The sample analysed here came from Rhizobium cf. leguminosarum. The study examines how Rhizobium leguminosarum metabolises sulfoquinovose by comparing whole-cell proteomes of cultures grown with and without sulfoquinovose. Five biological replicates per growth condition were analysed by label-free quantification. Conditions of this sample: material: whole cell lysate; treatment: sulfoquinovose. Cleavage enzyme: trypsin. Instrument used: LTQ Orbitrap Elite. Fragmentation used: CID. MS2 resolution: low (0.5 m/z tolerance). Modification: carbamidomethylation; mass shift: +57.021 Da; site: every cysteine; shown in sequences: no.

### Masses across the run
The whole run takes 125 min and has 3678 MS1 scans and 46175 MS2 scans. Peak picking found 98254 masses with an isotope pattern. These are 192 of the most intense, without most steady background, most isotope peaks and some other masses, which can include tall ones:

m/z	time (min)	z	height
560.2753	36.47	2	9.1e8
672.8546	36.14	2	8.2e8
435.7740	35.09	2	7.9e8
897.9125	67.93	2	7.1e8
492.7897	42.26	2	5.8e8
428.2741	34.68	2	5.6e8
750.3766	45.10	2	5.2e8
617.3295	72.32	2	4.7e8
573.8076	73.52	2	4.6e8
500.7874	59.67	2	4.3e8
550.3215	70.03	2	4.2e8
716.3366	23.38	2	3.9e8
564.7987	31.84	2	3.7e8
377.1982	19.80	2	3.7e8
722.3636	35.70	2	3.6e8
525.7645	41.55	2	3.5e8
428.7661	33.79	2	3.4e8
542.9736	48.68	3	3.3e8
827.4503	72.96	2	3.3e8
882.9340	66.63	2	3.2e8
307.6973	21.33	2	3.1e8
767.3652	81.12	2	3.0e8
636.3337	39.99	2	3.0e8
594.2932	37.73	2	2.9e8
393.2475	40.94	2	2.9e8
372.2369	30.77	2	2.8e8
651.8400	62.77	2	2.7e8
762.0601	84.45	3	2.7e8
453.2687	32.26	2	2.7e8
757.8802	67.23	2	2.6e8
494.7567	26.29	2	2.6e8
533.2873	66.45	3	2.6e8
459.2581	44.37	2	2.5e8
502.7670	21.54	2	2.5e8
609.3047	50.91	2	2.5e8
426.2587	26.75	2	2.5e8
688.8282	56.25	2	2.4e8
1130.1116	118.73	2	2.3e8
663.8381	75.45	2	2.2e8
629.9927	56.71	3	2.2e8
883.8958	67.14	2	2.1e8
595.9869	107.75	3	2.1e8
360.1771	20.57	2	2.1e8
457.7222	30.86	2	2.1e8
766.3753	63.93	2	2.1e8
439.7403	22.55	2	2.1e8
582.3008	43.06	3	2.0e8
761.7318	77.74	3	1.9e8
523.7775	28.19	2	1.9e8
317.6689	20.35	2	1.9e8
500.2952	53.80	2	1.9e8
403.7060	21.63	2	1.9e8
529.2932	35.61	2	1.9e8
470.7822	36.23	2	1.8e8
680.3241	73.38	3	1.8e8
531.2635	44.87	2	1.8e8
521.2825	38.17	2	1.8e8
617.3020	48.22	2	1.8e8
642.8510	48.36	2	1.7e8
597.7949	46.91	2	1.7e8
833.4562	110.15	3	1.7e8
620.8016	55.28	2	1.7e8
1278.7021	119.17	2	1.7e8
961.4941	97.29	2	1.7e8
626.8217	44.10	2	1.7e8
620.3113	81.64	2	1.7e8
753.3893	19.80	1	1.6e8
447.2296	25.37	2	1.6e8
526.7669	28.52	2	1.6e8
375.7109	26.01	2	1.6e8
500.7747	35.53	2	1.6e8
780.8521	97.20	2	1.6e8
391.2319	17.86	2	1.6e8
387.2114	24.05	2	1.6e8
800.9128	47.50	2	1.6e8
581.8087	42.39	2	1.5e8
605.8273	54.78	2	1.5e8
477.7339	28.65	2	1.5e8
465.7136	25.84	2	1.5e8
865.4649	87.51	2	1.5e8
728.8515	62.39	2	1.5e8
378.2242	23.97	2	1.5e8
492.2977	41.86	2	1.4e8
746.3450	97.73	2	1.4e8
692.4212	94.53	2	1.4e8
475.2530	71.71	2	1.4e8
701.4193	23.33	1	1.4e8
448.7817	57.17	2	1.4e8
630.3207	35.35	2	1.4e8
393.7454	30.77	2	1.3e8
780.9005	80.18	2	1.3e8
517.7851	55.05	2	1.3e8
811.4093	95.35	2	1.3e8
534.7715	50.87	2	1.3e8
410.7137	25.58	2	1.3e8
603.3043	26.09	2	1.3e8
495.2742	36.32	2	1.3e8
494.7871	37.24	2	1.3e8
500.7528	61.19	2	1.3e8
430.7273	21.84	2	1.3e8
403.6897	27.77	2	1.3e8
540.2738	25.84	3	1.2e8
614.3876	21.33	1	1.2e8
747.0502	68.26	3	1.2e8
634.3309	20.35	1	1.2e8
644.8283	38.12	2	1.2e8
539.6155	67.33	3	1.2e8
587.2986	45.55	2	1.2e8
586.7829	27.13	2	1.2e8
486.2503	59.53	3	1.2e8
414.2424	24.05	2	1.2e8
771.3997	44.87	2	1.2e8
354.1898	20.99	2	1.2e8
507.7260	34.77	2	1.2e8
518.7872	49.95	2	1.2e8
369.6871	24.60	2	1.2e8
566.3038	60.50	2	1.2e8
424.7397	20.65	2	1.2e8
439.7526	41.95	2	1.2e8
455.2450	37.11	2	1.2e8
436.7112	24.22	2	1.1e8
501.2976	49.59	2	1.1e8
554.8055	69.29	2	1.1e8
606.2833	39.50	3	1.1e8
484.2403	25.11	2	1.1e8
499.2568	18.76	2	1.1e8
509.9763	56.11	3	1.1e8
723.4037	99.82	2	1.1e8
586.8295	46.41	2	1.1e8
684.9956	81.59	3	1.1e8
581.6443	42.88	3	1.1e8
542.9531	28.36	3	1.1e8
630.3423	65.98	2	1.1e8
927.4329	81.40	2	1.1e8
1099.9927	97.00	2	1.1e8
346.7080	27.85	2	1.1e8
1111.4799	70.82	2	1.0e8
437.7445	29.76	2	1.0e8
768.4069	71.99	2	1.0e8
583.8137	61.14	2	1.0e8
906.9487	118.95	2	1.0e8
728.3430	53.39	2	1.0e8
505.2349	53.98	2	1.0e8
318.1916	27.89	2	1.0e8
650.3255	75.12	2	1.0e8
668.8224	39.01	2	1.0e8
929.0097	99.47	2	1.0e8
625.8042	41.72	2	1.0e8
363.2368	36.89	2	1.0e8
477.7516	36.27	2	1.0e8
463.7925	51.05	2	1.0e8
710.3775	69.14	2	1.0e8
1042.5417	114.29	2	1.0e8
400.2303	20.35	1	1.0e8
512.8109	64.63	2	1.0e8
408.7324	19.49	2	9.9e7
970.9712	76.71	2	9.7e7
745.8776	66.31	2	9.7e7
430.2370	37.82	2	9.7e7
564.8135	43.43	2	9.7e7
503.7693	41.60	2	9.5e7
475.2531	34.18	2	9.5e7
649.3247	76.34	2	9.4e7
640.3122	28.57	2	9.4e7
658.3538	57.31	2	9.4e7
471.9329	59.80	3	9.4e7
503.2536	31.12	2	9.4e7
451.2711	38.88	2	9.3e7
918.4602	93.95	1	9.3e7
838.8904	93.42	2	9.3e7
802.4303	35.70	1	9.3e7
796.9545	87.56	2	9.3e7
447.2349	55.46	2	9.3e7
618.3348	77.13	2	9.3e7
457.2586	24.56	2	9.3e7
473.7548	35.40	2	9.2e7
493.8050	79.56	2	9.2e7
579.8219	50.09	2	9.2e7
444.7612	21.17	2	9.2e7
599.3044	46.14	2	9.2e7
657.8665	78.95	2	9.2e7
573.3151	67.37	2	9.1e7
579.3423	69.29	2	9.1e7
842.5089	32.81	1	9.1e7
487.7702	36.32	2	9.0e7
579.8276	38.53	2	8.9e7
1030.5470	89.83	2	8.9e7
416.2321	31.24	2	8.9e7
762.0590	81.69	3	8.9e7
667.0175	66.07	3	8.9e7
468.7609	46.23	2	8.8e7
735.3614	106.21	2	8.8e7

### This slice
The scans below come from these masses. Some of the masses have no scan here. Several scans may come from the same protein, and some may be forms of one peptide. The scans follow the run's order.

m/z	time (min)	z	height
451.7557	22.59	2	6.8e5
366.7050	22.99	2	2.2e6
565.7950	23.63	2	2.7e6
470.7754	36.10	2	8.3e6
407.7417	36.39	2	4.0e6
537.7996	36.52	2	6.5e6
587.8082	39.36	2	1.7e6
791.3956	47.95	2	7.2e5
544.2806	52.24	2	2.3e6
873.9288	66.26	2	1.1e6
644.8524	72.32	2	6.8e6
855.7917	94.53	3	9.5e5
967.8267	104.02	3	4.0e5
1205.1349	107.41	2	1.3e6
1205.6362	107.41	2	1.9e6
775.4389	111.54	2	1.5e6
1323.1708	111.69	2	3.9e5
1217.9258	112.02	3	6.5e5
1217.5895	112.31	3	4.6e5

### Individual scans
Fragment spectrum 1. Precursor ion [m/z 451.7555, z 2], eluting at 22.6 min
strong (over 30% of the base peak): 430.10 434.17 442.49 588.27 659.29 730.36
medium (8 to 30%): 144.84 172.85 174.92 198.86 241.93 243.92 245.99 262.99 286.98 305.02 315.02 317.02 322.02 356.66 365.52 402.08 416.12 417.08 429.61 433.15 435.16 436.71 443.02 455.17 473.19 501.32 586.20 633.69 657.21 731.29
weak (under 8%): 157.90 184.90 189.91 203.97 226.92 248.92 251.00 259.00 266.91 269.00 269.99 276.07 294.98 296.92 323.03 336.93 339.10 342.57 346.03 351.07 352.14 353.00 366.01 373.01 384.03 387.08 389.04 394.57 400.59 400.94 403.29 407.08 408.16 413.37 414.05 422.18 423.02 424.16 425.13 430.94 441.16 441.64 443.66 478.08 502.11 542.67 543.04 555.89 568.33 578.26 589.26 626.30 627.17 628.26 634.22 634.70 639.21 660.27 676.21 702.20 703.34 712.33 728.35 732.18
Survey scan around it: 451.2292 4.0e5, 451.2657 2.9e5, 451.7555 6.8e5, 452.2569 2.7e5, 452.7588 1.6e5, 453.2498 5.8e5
Fragment annotation:
mz,ion
174.92,y1 +R
245.99,y2 +A
317.02,y3 +A
430.10,y4 +L
501.32,y5 +A
588.27,y6 +S
659.29,y7 +A
730.36,y8 +A
172.85,b2 +TA
243.92,b3 +A
315.02,b4 +A
402.08,b5 +S
473.19,b6 +A
586.20,b7 +L
657.21,b8 +A
728.35,b9 +A
296.92,b4-H2O
384.03,b5-H2O
455.17,b6-H2O
639.21,b8-H2O
144.84,a2
286.98,a4
442.49,parent-H2O(2+)
430.94,y4 iso1
589.26,y6 iso1
660.27,y7 iso1
731.29,y8 iso1
Proposed peptide: TAAASALAAR
P(correct): 0.99
Protein: Ornithine cyclodeaminase family protein (GR204_15340, A0A6P0B7F7, Rhizobium leguminosarum)

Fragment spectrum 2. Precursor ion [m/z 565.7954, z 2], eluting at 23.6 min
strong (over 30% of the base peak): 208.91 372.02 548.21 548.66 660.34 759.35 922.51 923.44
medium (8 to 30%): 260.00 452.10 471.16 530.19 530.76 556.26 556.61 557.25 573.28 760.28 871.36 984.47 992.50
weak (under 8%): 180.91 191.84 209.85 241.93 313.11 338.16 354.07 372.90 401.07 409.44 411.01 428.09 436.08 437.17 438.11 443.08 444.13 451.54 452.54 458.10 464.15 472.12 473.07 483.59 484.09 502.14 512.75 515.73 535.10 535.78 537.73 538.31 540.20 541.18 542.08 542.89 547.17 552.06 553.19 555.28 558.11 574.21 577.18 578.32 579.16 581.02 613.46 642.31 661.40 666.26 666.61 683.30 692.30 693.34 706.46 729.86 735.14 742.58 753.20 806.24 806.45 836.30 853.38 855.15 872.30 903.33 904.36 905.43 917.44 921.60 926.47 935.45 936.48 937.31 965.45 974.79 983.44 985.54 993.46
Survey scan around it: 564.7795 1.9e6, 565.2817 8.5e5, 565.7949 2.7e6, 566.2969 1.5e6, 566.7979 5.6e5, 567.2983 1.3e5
Fragment annotation:
mz,ion
260.00,y2 +IK
573.28,y5 +PSE
660.34,y6 +S
759.35,y7 +V
922.51,y8 +Y
530.76,y9(2+) +H
208.91,b2 +AH
372.02,b3 +Y
471.16,b4 +V
871.36,b8
984.47,b9 +I
556.26,y5-NH3
642.31,y6-H2O
354.07,b3-H2O
540.20,b5-H2O
853.38,b8-H2O
556.61,parent-H2O(2+)
372.90,b3 iso1
574.21,y5 iso1
661.40,y6 iso1
760.28,y7 iso1
872.30,b8 iso1
923.44,y8 iso1
985.54,b9 iso1
Proposed peptide: AHYVSPSEIK
P(correct): 0.99
Protein: FAD-dependent oxidoreductase (EHI47_03300, A0A444IAV9, Rhizobium leguminosarum)

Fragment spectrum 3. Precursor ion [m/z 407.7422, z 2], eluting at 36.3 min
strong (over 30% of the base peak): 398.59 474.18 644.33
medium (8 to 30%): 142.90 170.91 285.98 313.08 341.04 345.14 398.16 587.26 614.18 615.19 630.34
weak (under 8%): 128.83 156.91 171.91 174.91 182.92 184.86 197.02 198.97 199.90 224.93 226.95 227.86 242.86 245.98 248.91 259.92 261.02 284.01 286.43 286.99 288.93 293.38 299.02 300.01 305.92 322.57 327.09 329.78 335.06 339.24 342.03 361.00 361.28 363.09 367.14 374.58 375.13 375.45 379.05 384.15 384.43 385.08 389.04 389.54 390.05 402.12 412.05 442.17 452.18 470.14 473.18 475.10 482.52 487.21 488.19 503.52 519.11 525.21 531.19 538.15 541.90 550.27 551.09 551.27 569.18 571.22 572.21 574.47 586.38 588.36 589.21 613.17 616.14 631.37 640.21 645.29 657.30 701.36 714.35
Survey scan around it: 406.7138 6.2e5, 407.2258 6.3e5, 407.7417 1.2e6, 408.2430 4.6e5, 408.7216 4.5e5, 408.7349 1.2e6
Fragment annotation:
mz,ion
174.91,y1 +R
245.98,y2 +A
345.14,y3 +V
474.18,y4 +E
587.26,y5 +L
644.33,y6 +G
322.57,y6(2+)
170.91,b2 +GI
341.04,b4 +GL
470.14,b5 +E
640.21,b7 +VA
142.90,a2
313.08,a4
398.59,parent-H2O(2+)
475.10,y4 iso1
588.36,y5 iso1
645.29,y6 iso1
Proposed peptide: GIGLEVAR
P(correct): 0.45
Could also be: IGGLEVAR (prob. 0.45)

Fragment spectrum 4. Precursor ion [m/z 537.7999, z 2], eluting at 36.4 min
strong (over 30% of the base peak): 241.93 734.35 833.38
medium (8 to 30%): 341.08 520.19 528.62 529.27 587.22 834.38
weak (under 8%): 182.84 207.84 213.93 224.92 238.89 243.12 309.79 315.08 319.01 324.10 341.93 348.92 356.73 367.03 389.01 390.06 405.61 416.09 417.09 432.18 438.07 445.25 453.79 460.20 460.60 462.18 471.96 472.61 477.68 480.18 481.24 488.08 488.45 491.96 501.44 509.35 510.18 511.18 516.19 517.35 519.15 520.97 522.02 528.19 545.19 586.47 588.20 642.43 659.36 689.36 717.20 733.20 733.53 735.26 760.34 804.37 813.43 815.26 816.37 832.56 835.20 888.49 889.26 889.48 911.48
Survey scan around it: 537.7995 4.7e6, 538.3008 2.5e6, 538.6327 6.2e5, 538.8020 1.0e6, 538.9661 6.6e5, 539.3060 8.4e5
Fragment annotation:
mz,ion
315.08,y3 +PAK
587.22,y6 +GNT
734.35,y7 +F
833.38,y8 +V
417.09,y8(2+)
481.24,y9(2+) +Q
241.93,b2 +LQ
341.08,b3 +V
488.08,b4 +F
659.36,b6 +GN
815.26,y8-H2O
224.92,b2-NH3
528.19,b5-NH3
911.48,b9-NH3
213.93,a2
528.62,parent-H2O(2+)
588.20,y6 iso1
735.26,y7 iso1
834.38,y8 iso1
Proposed peptide: LQVFGNTPAK
P(correct): 0.99
Protein: FAD-dependent oxidoreductase (EHI47_03300, A0A444IAV9, Rhizobium leguminosarum)

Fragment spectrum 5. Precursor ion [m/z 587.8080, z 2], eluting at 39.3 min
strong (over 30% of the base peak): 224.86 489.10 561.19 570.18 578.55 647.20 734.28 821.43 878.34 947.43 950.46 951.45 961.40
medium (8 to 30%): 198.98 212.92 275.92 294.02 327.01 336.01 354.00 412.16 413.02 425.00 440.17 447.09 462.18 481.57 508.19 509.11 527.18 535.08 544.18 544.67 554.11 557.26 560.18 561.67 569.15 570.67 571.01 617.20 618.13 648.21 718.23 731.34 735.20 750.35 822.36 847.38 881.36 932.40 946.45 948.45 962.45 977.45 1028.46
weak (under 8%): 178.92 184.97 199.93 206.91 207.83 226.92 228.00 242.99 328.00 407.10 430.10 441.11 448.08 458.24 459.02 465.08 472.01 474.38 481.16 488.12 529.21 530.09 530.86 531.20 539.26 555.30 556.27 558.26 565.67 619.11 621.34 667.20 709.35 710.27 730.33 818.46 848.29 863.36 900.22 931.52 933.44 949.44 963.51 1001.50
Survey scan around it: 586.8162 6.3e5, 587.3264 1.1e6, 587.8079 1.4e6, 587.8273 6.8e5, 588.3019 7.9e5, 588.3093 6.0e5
Fragment annotation:
mz,ion
294.02,y2 +FK
508.19,y4 +TL
621.34,y5 +I
750.35,y6 +E
821.43,y7 +A
950.46,y8 +E
544.18,y9(2+) +H
224.86,b2 +SH
354.00,b3 +E
425.00,b4 +A
554.11,b5 +E
667.20,b6 +I
881.36,b8 +TL
1028.46,b9 +F
932.40,y8-H2O
206.91,b2-H2O
336.01,b3-H2O
863.36,b8-H2O
578.55,parent-H2O(2+)
822.36,y7 iso1
951.45,y8 iso1
Proposed peptide: SHEAEITLFK
P(correct): 0.99
Protein: Ornithine cyclodeaminase family protein (GR204_15340, A0A6P0B7F7, Rhizobium leguminosarum)

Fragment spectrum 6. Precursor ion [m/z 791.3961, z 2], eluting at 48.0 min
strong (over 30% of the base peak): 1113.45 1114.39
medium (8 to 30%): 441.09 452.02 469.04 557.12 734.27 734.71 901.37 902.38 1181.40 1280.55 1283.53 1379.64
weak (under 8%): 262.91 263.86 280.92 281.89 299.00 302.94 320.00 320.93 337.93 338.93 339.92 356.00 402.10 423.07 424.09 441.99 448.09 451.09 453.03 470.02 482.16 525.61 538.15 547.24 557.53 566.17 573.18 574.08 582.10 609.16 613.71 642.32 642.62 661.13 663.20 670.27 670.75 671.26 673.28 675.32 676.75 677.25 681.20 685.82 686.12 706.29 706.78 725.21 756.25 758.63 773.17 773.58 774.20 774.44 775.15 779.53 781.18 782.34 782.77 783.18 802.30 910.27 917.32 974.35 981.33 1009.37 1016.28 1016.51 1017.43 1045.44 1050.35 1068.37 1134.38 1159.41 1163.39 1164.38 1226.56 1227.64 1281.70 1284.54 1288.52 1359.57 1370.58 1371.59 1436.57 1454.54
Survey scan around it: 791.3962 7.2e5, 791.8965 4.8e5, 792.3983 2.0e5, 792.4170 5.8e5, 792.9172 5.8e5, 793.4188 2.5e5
Fragment annotation:
mz,ion
448.09,y4
547.24,y5 +V
675.32,y6 +Q
901.37,y8 +PE
1016.51,y9 +D
1113.45,y10 +P
557.12,y10(2+)
1226.56,y11 +L
613.71,y11(2+)
1283.53,y12 +G
642.32,y12(2+)
1370.58,y13 +S
685.82,y13(2+)
734.27,y14(2+) +P
356.00,b4
469.04,b5 +L
681.20,b7 +PD
1134.38,b11
338.93,b4-NH3
451.09,b5-H2O
452.02,b5-NH3
441.09,a5
538.15,a6
1379.64,a14
453.03,b5-NH3 iso1
470.02,b5 iso1
902.38,y8 iso1
1114.39,y10 iso1
1227.64,y11 iso1
1284.54,y12 iso1
1371.59,y13 iso1
Proposed peptide: NPSGLPDPEQVTTAR
P(correct): 0.99
Protein: Peptidase M15 (A4A59_27450, A0A154ICT1, Rhizobium leguminosarum)

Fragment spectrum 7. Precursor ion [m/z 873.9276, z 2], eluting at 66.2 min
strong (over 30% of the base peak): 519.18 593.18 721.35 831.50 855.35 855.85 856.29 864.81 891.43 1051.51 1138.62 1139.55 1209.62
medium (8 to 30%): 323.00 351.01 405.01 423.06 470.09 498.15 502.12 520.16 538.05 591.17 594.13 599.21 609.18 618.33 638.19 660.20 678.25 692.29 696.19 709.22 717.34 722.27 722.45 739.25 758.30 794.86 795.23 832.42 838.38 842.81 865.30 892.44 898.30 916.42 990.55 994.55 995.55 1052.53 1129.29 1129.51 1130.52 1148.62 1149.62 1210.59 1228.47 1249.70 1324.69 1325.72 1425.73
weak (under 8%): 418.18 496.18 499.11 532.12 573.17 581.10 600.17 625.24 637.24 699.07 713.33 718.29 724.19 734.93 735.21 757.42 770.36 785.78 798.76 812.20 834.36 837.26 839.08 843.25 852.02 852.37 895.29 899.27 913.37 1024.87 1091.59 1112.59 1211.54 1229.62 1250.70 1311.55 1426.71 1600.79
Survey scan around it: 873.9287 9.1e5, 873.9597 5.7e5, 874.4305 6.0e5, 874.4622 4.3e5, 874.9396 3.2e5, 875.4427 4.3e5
Fragment annotation:
mz,ion
418.18,y4
519.18,y5 +T
618.33,y6 +V
717.34,y7 +V
831.50,y8 +N
994.55,y9 +Y
1051.51,y10 +G
1138.62,y11 +S
1209.62,y12 +A
1324.69,y13 +D
1425.73,y14 +T
713.33,y14(2+)
794.86,y15(2+) +Y
423.06,b4
609.18,b6 +DA
696.19,b7 +S
916.42,b9 +GY
1129.51,b11 +NV
1228.47,b12 +V
1600.79,b16
591.17,b6-H2O
678.25,b7-H2O
735.21,b8-H2O
898.30,b9-H2O
1112.59,b11-NH3
1311.55,b13-H2O
864.81,parent-H2O(2+)
718.29,y7 iso1
832.42,y8 iso1
899.27,b9-H2O iso1
995.55,y9 iso1
1052.53,y10 iso1
1130.52,b11 iso1
1139.55,y11 iso1
1210.59,y12 iso1
1229.62,b12 iso1
1325.72,y13 iso1
1426.71,y14 iso1
Proposed peptide: TGYTDASGYNVVTSALK
P(correct): 0.99
Protein: Peptidase M15 (A4A59_27450, A0A154ICT1, Rhizobium leguminosarum)

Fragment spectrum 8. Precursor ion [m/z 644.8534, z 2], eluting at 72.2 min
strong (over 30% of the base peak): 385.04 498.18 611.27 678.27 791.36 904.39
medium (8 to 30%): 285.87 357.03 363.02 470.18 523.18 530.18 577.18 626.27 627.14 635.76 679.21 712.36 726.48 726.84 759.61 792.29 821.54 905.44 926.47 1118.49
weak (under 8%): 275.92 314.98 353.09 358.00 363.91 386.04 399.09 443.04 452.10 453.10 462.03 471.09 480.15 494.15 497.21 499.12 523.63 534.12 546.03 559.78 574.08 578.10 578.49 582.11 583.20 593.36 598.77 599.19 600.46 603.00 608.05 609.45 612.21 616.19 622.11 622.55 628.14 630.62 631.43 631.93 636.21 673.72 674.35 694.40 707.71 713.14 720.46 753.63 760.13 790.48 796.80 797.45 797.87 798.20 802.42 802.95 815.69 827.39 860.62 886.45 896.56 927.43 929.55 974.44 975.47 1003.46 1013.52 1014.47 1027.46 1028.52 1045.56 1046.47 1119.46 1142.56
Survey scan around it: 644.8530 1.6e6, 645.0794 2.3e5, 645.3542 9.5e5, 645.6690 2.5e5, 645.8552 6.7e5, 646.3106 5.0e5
Fragment annotation:
mz,ion
363.02,y3 +SEK
577.18,y5 +DV
678.27,y6 +T
791.36,y7 +I
904.39,y8 +I
1003.46,y9 +V
1118.49,y10 +D
385.04,b4
498.18,b5 +I
611.27,b6 +I
712.36,b7 +T
827.39,b8 +D
926.47,b9 +V
1013.52,b10 +S
1142.56,b11 +E
886.45,y8-H2O
480.15,b5-H2O
593.36,b6-H2O
694.40,b7-H2O
357.03,a4
470.18,a5
635.76,parent-H2O(2+)
363.91,y3 iso1
386.04,b4 iso1
499.12,b5 iso1
578.10,y5 iso1
612.21,b6 iso1
679.21,y6 iso1
792.29,y7 iso1
905.44,y8 iso1
927.43,b9 iso1
1014.47,b10 iso1
1119.46,y10 iso1
Proposed peptide: GLDVIITDVSEK
P(correct): 0.99
Protein: a variant or close relative of FAD-dependent oxidoreductase (EHI47_03300, A0A444IAV9, Rhizobium leguminosarum)

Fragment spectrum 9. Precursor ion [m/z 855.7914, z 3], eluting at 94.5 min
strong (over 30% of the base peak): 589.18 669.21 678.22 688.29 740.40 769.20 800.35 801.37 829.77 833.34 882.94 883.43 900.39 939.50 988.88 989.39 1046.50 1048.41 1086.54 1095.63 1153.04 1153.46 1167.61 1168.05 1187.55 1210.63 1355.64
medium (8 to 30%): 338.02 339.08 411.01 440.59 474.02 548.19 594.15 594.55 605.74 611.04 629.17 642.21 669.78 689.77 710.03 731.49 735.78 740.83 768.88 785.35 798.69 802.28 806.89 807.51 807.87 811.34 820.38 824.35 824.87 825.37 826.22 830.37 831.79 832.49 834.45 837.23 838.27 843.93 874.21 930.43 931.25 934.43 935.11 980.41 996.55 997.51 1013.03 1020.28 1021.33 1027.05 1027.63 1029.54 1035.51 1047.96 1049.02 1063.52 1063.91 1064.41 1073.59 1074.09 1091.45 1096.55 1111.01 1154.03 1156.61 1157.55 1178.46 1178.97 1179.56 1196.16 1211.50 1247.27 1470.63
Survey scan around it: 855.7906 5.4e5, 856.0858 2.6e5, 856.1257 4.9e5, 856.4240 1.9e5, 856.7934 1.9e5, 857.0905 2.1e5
Fragment annotation:
mz,ion
589.18,y5
688.29,y6 +V
801.37,y7 +L
900.39,y8 +V
1029.54,y9 +E
1086.54,y10 +G
1187.55,y11 +T
1355.64,y13 +PA
678.22,y13(2+)
1470.63,y14 +D
735.78,y14(2+)
785.35,y15(2+) +V
800.35,b7
996.55,b9 +PV
1095.63,b10 +V
1210.63,b11 +D
605.74,b11(2+)
689.77,b13(2+) +PA
740.40,b14(2+) +T
769.20,b15(2+) +G
833.34,b16(2+) +E
882.94,b17(2+) +V
939.50,b18(2+) +L
988.88,b19(2+) +V
1046.50,b20(2+) +D
1111.01,b21(2+) +E
1167.61,b22(2+) +L
731.49,b14-H2O(2+)
1196.16,b23(2+) or y23-H2O(2+)
802.28,y7 iso1
997.51,b9 iso1
1096.55,b10 iso1
1211.50,b11 iso1
Proposed peptide: RYPVGNLPVVDPATGEVLVDELGR
P(correct): 0.99
Protein: a variant or close relative of FAD-dependent oxidoreductase (EHI47_03300, A0A444IAV9, Rhizobium leguminosarum)

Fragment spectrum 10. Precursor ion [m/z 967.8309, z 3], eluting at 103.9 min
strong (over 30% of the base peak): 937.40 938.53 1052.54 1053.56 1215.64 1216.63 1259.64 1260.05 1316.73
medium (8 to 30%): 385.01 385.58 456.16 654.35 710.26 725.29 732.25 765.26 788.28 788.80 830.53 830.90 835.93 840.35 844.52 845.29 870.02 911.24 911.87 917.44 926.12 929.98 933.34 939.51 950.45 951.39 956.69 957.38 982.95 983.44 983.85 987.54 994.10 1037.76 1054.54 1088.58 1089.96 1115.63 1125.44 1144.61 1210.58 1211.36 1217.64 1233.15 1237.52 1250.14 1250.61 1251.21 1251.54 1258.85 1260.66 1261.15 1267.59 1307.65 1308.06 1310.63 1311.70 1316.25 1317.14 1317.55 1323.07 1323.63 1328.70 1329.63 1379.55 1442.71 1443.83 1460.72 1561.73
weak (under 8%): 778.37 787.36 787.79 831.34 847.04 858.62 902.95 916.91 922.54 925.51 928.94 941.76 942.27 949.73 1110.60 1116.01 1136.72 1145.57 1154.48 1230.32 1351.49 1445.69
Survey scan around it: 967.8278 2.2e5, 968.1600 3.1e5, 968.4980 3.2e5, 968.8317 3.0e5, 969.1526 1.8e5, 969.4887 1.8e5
Fragment annotation:
mz,ion
654.35,y6
725.29,y7 +A
937.40,y9 +PD
1052.54,y10 +D
1215.64,y11 +Y
1328.70,y12 +L
1442.71,y14 +GG
925.51,b16(2+)
983.44,b17(2+) +D
1115.63,b20-H2O(2+)
1250.14,b23-H2O(2+)
840.35,y8 or b7-NH3
1310.63,b11-H2O or y12-H2O
1311.70,y12-NH3 or b11-NH3
1053.56,y10 iso1
1216.63,y11 iso1
1329.63,y12 iso1
1443.83,y14 iso1
Proposed peptide: EKFPLIEEDQVMGGLYDPDAGLVIPR
P(correct): 0.85
Protein: FAD-dependent oxidoreductase (EHI47_03300, A0A444IAV9, Rhizobium leguminosarum)

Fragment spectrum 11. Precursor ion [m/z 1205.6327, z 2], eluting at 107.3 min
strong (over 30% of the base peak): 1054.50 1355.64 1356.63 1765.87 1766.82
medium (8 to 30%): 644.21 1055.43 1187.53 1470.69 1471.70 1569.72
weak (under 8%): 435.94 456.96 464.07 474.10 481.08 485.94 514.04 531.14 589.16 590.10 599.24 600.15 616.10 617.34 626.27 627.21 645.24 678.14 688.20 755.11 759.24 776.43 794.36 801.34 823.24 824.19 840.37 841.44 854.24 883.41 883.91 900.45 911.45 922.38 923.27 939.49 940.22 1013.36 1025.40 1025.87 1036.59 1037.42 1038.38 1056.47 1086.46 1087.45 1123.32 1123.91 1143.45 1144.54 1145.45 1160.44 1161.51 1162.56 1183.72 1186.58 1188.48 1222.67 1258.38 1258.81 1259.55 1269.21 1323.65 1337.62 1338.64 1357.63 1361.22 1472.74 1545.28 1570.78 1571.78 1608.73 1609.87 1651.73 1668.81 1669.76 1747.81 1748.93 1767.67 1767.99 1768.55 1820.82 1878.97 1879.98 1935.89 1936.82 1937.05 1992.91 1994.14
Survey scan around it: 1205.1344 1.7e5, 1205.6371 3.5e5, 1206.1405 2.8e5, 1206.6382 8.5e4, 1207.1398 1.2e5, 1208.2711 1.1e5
Fragment annotation:
mz,ion
474.10,y4
589.16,y5 +D
688.20,y6 +V
801.34,y7 +L
900.45,y8 +V
1086.46,y10 +GE
1187.53,y11 +T
1355.64,y13 +PA
1470.69,y14 +D
1569.72,y15 +V
1668.81,y16 +V
1765.87,y17 +P
1878.97,y18 +L
1025.40,y20(2+) +GN
531.14,b5
644.21,b6 +L
840.37,b8 +PV
939.49,b9 +V
1054.50,b10 +D
1323.65,b13 +PAT
1608.73,b16 +GEV
1935.89,b19 +LVD
1337.62,y13-H2O
514.04,b5-NH3
627.21,b6-NH3
922.38,b9-NH3
1037.42,b10-NH3
590.10,y5 iso1
645.24,b6 iso1
841.44,b8 iso1
923.27,b9-NH3 iso1
1038.38,b10-NH3 iso1
1055.43,b10 iso1
1087.45,y10 iso1
1188.48,y11 iso1
1356.63,y13 iso1
1471.70,y14 iso1
1570.78,y15 iso1
1609.87,b16 iso1
1669.76,y16 iso1
1766.82,y17 iso1
1879.98,y18 iso1
1936.82,b19 iso1
Proposed peptide: YPVGNLPVVDPATGEVLVDELGR with an M+1 precursor
P(correct): 0.99
Protein: a variant or close relative of FAD-dependent oxidoreductase (EHI47_03300, A0A444IAV9, Rhizobium leguminosarum)

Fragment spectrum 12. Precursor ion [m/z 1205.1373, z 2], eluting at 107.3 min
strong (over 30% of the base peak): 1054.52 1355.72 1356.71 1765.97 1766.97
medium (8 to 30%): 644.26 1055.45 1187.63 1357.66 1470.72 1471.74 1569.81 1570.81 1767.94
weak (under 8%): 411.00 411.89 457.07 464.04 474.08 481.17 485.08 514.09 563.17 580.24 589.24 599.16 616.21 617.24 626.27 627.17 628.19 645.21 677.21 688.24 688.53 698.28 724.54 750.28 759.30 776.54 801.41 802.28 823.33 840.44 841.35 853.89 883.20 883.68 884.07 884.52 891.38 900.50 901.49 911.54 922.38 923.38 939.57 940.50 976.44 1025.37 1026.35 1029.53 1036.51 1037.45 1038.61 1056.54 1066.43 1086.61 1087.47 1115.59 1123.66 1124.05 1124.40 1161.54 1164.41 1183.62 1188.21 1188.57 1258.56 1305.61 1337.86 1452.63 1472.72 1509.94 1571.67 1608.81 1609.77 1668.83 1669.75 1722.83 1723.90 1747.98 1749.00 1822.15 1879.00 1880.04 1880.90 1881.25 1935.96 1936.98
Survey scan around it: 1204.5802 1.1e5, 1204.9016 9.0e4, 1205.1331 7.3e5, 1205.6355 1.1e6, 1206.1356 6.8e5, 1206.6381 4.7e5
Relative to scan 9, the neutral mass is about 156.09 Da lighter. Recurring here: that scan's y5, y7, y8, y9, y10, y11, y13 and y14. Moved by the same mass: scan 9's b7 to 644.26 (b6 here), b9 to 840.44 (b8 here), b10 to 939.57 (b9 here), b11 to 1054.52 (b10 here).
Fragment annotation:
mz,ion
589.24,y5
801.41,y7 +LV
900.50,y8 +V
1029.53,y9 +E
1086.61,y10 +G
1187.63,y11 +T
1258.56,y12 +A
1355.72,y13 +P
1470.72,y14 +D
1569.81,y15 +V
1765.97,y17 +PV
1879.00,y18 +L
644.26,b6
840.44,b8 +PV
939.57,b9 +V
1054.52,b10 +D
1608.81,b16
1935.96,b19 +LVD
514.09,b5-NH3
627.17,b6-NH3
823.33,b8-NH3
922.38,b9-NH3
1036.51,b10-H2O
1037.45,b10-NH3
911.54,a9
628.19,b6-NH3 iso1
645.21,b6 iso1
802.28,y7 iso1
841.35,b8 iso1
901.49,y8 iso1
923.38,b9-NH3 iso1
940.50,b9 iso1
1055.45,b10 iso1
1087.47,y10 iso1
1356.71,y13 iso1
1471.74,y14 iso1
1570.81,y15 iso1
1609.77,b16 iso1
1766.97,y17 iso1
1880.04,y18 iso1
1936.98,b19 iso1
Proposed peptide: YPVGNLPVVDPATGEVLVDELGR
P(correct): 0.99
Protein: a variant or close relative of FAD-dependent oxidoreductase (EHI47_03300, A0A444IAV9, Rhizobium leguminosarum)

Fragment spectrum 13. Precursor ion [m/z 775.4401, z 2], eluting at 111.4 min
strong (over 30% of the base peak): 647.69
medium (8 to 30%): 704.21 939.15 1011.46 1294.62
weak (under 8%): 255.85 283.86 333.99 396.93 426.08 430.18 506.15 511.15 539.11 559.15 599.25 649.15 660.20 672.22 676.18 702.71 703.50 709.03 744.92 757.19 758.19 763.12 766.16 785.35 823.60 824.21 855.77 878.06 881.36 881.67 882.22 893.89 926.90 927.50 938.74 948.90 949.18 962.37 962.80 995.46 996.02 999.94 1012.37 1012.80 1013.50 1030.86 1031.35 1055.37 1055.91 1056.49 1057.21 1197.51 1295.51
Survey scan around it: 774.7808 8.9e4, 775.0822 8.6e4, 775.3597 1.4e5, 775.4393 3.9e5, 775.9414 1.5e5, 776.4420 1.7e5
Fragment annotation:
mz,ion
1011.46,y9
1294.62,y11 +PW
647.69,y11(2+)
704.21,y12(2+) +L
539.11,b5
1012.37,y9 iso1
1295.51,y11 iso1
Proposed peptide: AALPWPELIEAIAR
P(correct): 0.99
Protein: Ornithine cyclodeaminase family protein (GR204_15340, A0A6P0B7F7, Rhizobium leguminosarum)

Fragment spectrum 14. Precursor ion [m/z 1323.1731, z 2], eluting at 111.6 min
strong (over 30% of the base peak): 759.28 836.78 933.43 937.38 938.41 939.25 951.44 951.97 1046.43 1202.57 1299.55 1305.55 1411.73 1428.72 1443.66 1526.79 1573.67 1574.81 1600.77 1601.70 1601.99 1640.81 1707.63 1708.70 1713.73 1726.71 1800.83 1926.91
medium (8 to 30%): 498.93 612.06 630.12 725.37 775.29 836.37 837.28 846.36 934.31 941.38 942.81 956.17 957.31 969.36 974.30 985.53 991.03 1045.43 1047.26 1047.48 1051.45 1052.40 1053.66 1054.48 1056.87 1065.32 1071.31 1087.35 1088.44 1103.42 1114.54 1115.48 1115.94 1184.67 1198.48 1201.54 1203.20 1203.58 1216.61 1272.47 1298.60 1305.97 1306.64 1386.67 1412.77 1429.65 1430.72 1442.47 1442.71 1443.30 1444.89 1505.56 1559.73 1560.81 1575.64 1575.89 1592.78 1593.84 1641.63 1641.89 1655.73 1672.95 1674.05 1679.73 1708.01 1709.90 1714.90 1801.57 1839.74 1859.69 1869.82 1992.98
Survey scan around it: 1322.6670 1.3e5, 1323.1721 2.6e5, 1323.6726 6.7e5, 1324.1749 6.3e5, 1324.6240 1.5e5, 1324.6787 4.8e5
Fragment annotation:
mz,ion
725.37,y7
937.38,y9 +PD
1442.71,y14
1573.67,y15 +M
1672.95,y16 +V
836.78,y16(2+)
1800.83,y17 +Q
1087.35,y20(2+) +EED
1071.31,b9
1202.57,b10 +M
1592.78,b14
1707.63,b15 +D
1198.48,y11-NH3
1655.73,y16-NH3
1054.48,b9-NH3
1298.60,b12-H2O
938.41,y9 iso1
1574.81,y15 iso1
1674.05,y16 iso1
Proposed peptide: FPLIEEDQVMGGLYDPDAGLVIPR with an M+1 precursor
P(correct): 0.90
Protein: FAD-dependent oxidoreductase (EHI47_03300, A0A444IAV9, Rhizobium leguminosarum)

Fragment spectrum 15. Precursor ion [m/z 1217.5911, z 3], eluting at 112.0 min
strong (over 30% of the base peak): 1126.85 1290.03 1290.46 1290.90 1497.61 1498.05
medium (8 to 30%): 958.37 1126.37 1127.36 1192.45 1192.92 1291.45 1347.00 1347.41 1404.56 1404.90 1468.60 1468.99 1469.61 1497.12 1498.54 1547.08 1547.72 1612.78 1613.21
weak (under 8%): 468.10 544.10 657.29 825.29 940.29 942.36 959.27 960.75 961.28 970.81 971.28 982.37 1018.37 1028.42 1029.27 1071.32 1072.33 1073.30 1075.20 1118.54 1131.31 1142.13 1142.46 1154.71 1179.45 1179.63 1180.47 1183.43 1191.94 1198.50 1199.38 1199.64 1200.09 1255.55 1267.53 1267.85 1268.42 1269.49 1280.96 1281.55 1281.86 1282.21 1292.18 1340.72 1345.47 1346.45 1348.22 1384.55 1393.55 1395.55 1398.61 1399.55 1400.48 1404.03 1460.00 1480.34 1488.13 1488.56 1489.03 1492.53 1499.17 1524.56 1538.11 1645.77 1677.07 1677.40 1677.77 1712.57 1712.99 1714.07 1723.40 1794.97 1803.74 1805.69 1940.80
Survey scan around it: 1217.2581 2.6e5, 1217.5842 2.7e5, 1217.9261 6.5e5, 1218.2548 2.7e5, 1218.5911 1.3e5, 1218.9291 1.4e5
Fragment annotation:
mz,ion
1198.50,y11
1345.47,y12 +F
1492.53,y13 +F
1803.74,y16 +PLT
1940.80,y17 +H
1126.85,y20(2+) +PVD
1192.45,y21(2+) +M
1290.46,y23(2+) +PV
1347.00,y24(2+) +L
1404.56,y25(2+) +D
1468.99,y26(2+) +E
1497.61,y27(2+) +G
1547.08,y28(2+) +V
657.29,b6
958.37,b9 +GED
1267.53,b12 +LPV
1398.61,b13 +M
1498.05,b27-H2O(2+)
959.27,b9 iso1
1399.55,b13 iso1
Proposed peptide: LIAEMVGEDLPVMPVDHPLTFFGPYNEFEGTGK with an M+1 precursor
P(correct): 0.90
Could also be: LIAEMVGEDLPVMPVDHPLTFFGPYN[Deamidated]EFEGTGK (prob. 0.05)
Protein: FAD-dependent oxidoreductase (EHI47_03300, A0A444IAV9, Rhizobium leguminosarum)

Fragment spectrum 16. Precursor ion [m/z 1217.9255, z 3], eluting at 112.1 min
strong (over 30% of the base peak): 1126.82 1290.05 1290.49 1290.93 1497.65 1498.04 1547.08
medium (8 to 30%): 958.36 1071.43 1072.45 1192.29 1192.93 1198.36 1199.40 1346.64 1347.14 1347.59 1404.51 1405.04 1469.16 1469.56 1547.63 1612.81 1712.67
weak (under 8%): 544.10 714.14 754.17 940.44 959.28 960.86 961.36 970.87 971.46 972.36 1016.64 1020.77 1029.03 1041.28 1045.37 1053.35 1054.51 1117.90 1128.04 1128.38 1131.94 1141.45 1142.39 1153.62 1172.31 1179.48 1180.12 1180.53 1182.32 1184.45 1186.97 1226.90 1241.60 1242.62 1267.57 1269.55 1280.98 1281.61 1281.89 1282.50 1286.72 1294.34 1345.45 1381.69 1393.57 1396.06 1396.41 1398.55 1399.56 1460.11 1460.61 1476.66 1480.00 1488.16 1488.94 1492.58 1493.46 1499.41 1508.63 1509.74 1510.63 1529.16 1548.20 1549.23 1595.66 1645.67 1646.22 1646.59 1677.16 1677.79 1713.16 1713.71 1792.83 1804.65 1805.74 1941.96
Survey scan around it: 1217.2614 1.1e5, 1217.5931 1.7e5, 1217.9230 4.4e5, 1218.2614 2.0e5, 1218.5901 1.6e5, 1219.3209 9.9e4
Fragment annotation:
mz,ion
1045.37,y9
1199.40,y11 +GP
1346.64,y12 +F
1804.65,y16
1941.96,y17 +H
971.46,y17(2+)
1126.82,y20(2+) +PVD
1192.29,y21(2+) +M
1290.49,y23(2+) +PV
1347.14,y24(2+) +L
1405.04,y25(2+) +D
1469.16,y26(2+) +E
1497.65,y27(2+) +G
1547.08,y28(2+) +V
1612.81,y29(2+) +M
1677.16,y30(2+) +E
1712.67,y31(2+) +A
958.36,b9
1071.43,b10 +L
1267.57,b12 +PV
1398.55,b13 +M
940.44,b9-H2O
959.28,b9 iso1
1072.45,b10 iso1
1399.56,b13 iso1
1805.74,y16 iso1
Proposed peptide: LIAEMVGEDLPVMPVDHPLTFFGPYN[Deamidated]EFEGTGK with an M+1 precursor
P(correct): 0.90
Protein: FAD-dependent oxidoreductase (EHI47_03300, A0A444IAV9, Rhizobium leguminosarum)

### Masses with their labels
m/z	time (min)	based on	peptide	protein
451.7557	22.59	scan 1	TAAASALAAR	Ornithine cyclodeaminase family protein (A0A6P0B7F7)
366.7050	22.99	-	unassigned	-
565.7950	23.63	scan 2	AHYVSPSEIK	FAD-dependent oxidoreductase (A0A444IAV9)
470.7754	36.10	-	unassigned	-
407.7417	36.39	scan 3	GIGLEVAR (only a guess)	-
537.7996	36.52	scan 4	LQVFGNTPAK	FAD-dependent oxidoreductase (A0A444IAV9)
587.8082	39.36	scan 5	SHEAEITLFK	Ornithine cyclodeaminase family protein (A0A6P0B7F7)
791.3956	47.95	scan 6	NPSGLPDPEQVTTAR	Peptidase M15 (A0A154ICT1)
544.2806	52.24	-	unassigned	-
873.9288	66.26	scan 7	TGYTDASGYNVVTSALK	Peptidase M15 (A0A154ICT1)
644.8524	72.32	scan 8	GLDVIITDVSEK	a variant or close relative of FAD-dependent oxidoreductase (A0A444IAV9)
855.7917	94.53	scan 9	RYPVGNLPVVDPATGEVLVDELGR	a variant or close relative of FAD-dependent oxidoreductase (A0A444IAV9)
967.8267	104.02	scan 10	EKFPLIEEDQVMGGLYDPDAGLVIPR	FAD-dependent oxidoreductase (A0A444IAV9)
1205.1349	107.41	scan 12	YPVGNLPVVDPATGEVLVDELGR	a variant or close relative of FAD-dependent oxidoreductase (A0A444IAV9)
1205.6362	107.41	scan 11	YPVGNLPVVDPATGEVLVDELGR with an M+1 precursor	a variant or close relative of FAD-dependent oxidoreductase (A0A444IAV9)
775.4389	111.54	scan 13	AALPWPELIEAIAR	Ornithine cyclodeaminase family protein (A0A6P0B7F7)
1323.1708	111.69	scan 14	FPLIEEDQVMGGLYDPDAGLVIPR with an M+1 precursor	FAD-dependent oxidoreductase (A0A444IAV9)
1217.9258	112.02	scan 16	LIAEMVGEDLPVMPVDHPLTFFGPYN[Deamidated]EFEGTGK with an M+1 precursor	FAD-dependent oxidoreductase (A0A444IAV9)
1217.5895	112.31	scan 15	LIAEMVGEDLPVMPVDHPLTFFGPYNEFEGTGK with an M+1 precursor	FAD-dependent oxidoreductase (A0A444IAV9)

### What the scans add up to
- Scans 1, 5 and 13: 3 peptides of Ornithine cyclodeaminase family protein (GR204_15340, A0A6P0B7F7, Rhizobium leguminosarum). These scans cover residues 11-24, 109-118 and 283-292 of its 315 residues.
- Scans 2, 4, 8, 9, 10, 11, 12, 14, 15 and 16: 8 peptides of FAD-dependent oxidoreductase (EHI47_03300, A0A444IAV9, Rhizobium leguminosarum) or of its close relatives.
- Scans 6 and 7: 2 peptides of Peptidase M15 (A4A59_27450, A0A154ICT1, Rhizobium leguminosarum). These scans cover residues 154-168 and 218-234 of its 291 residues.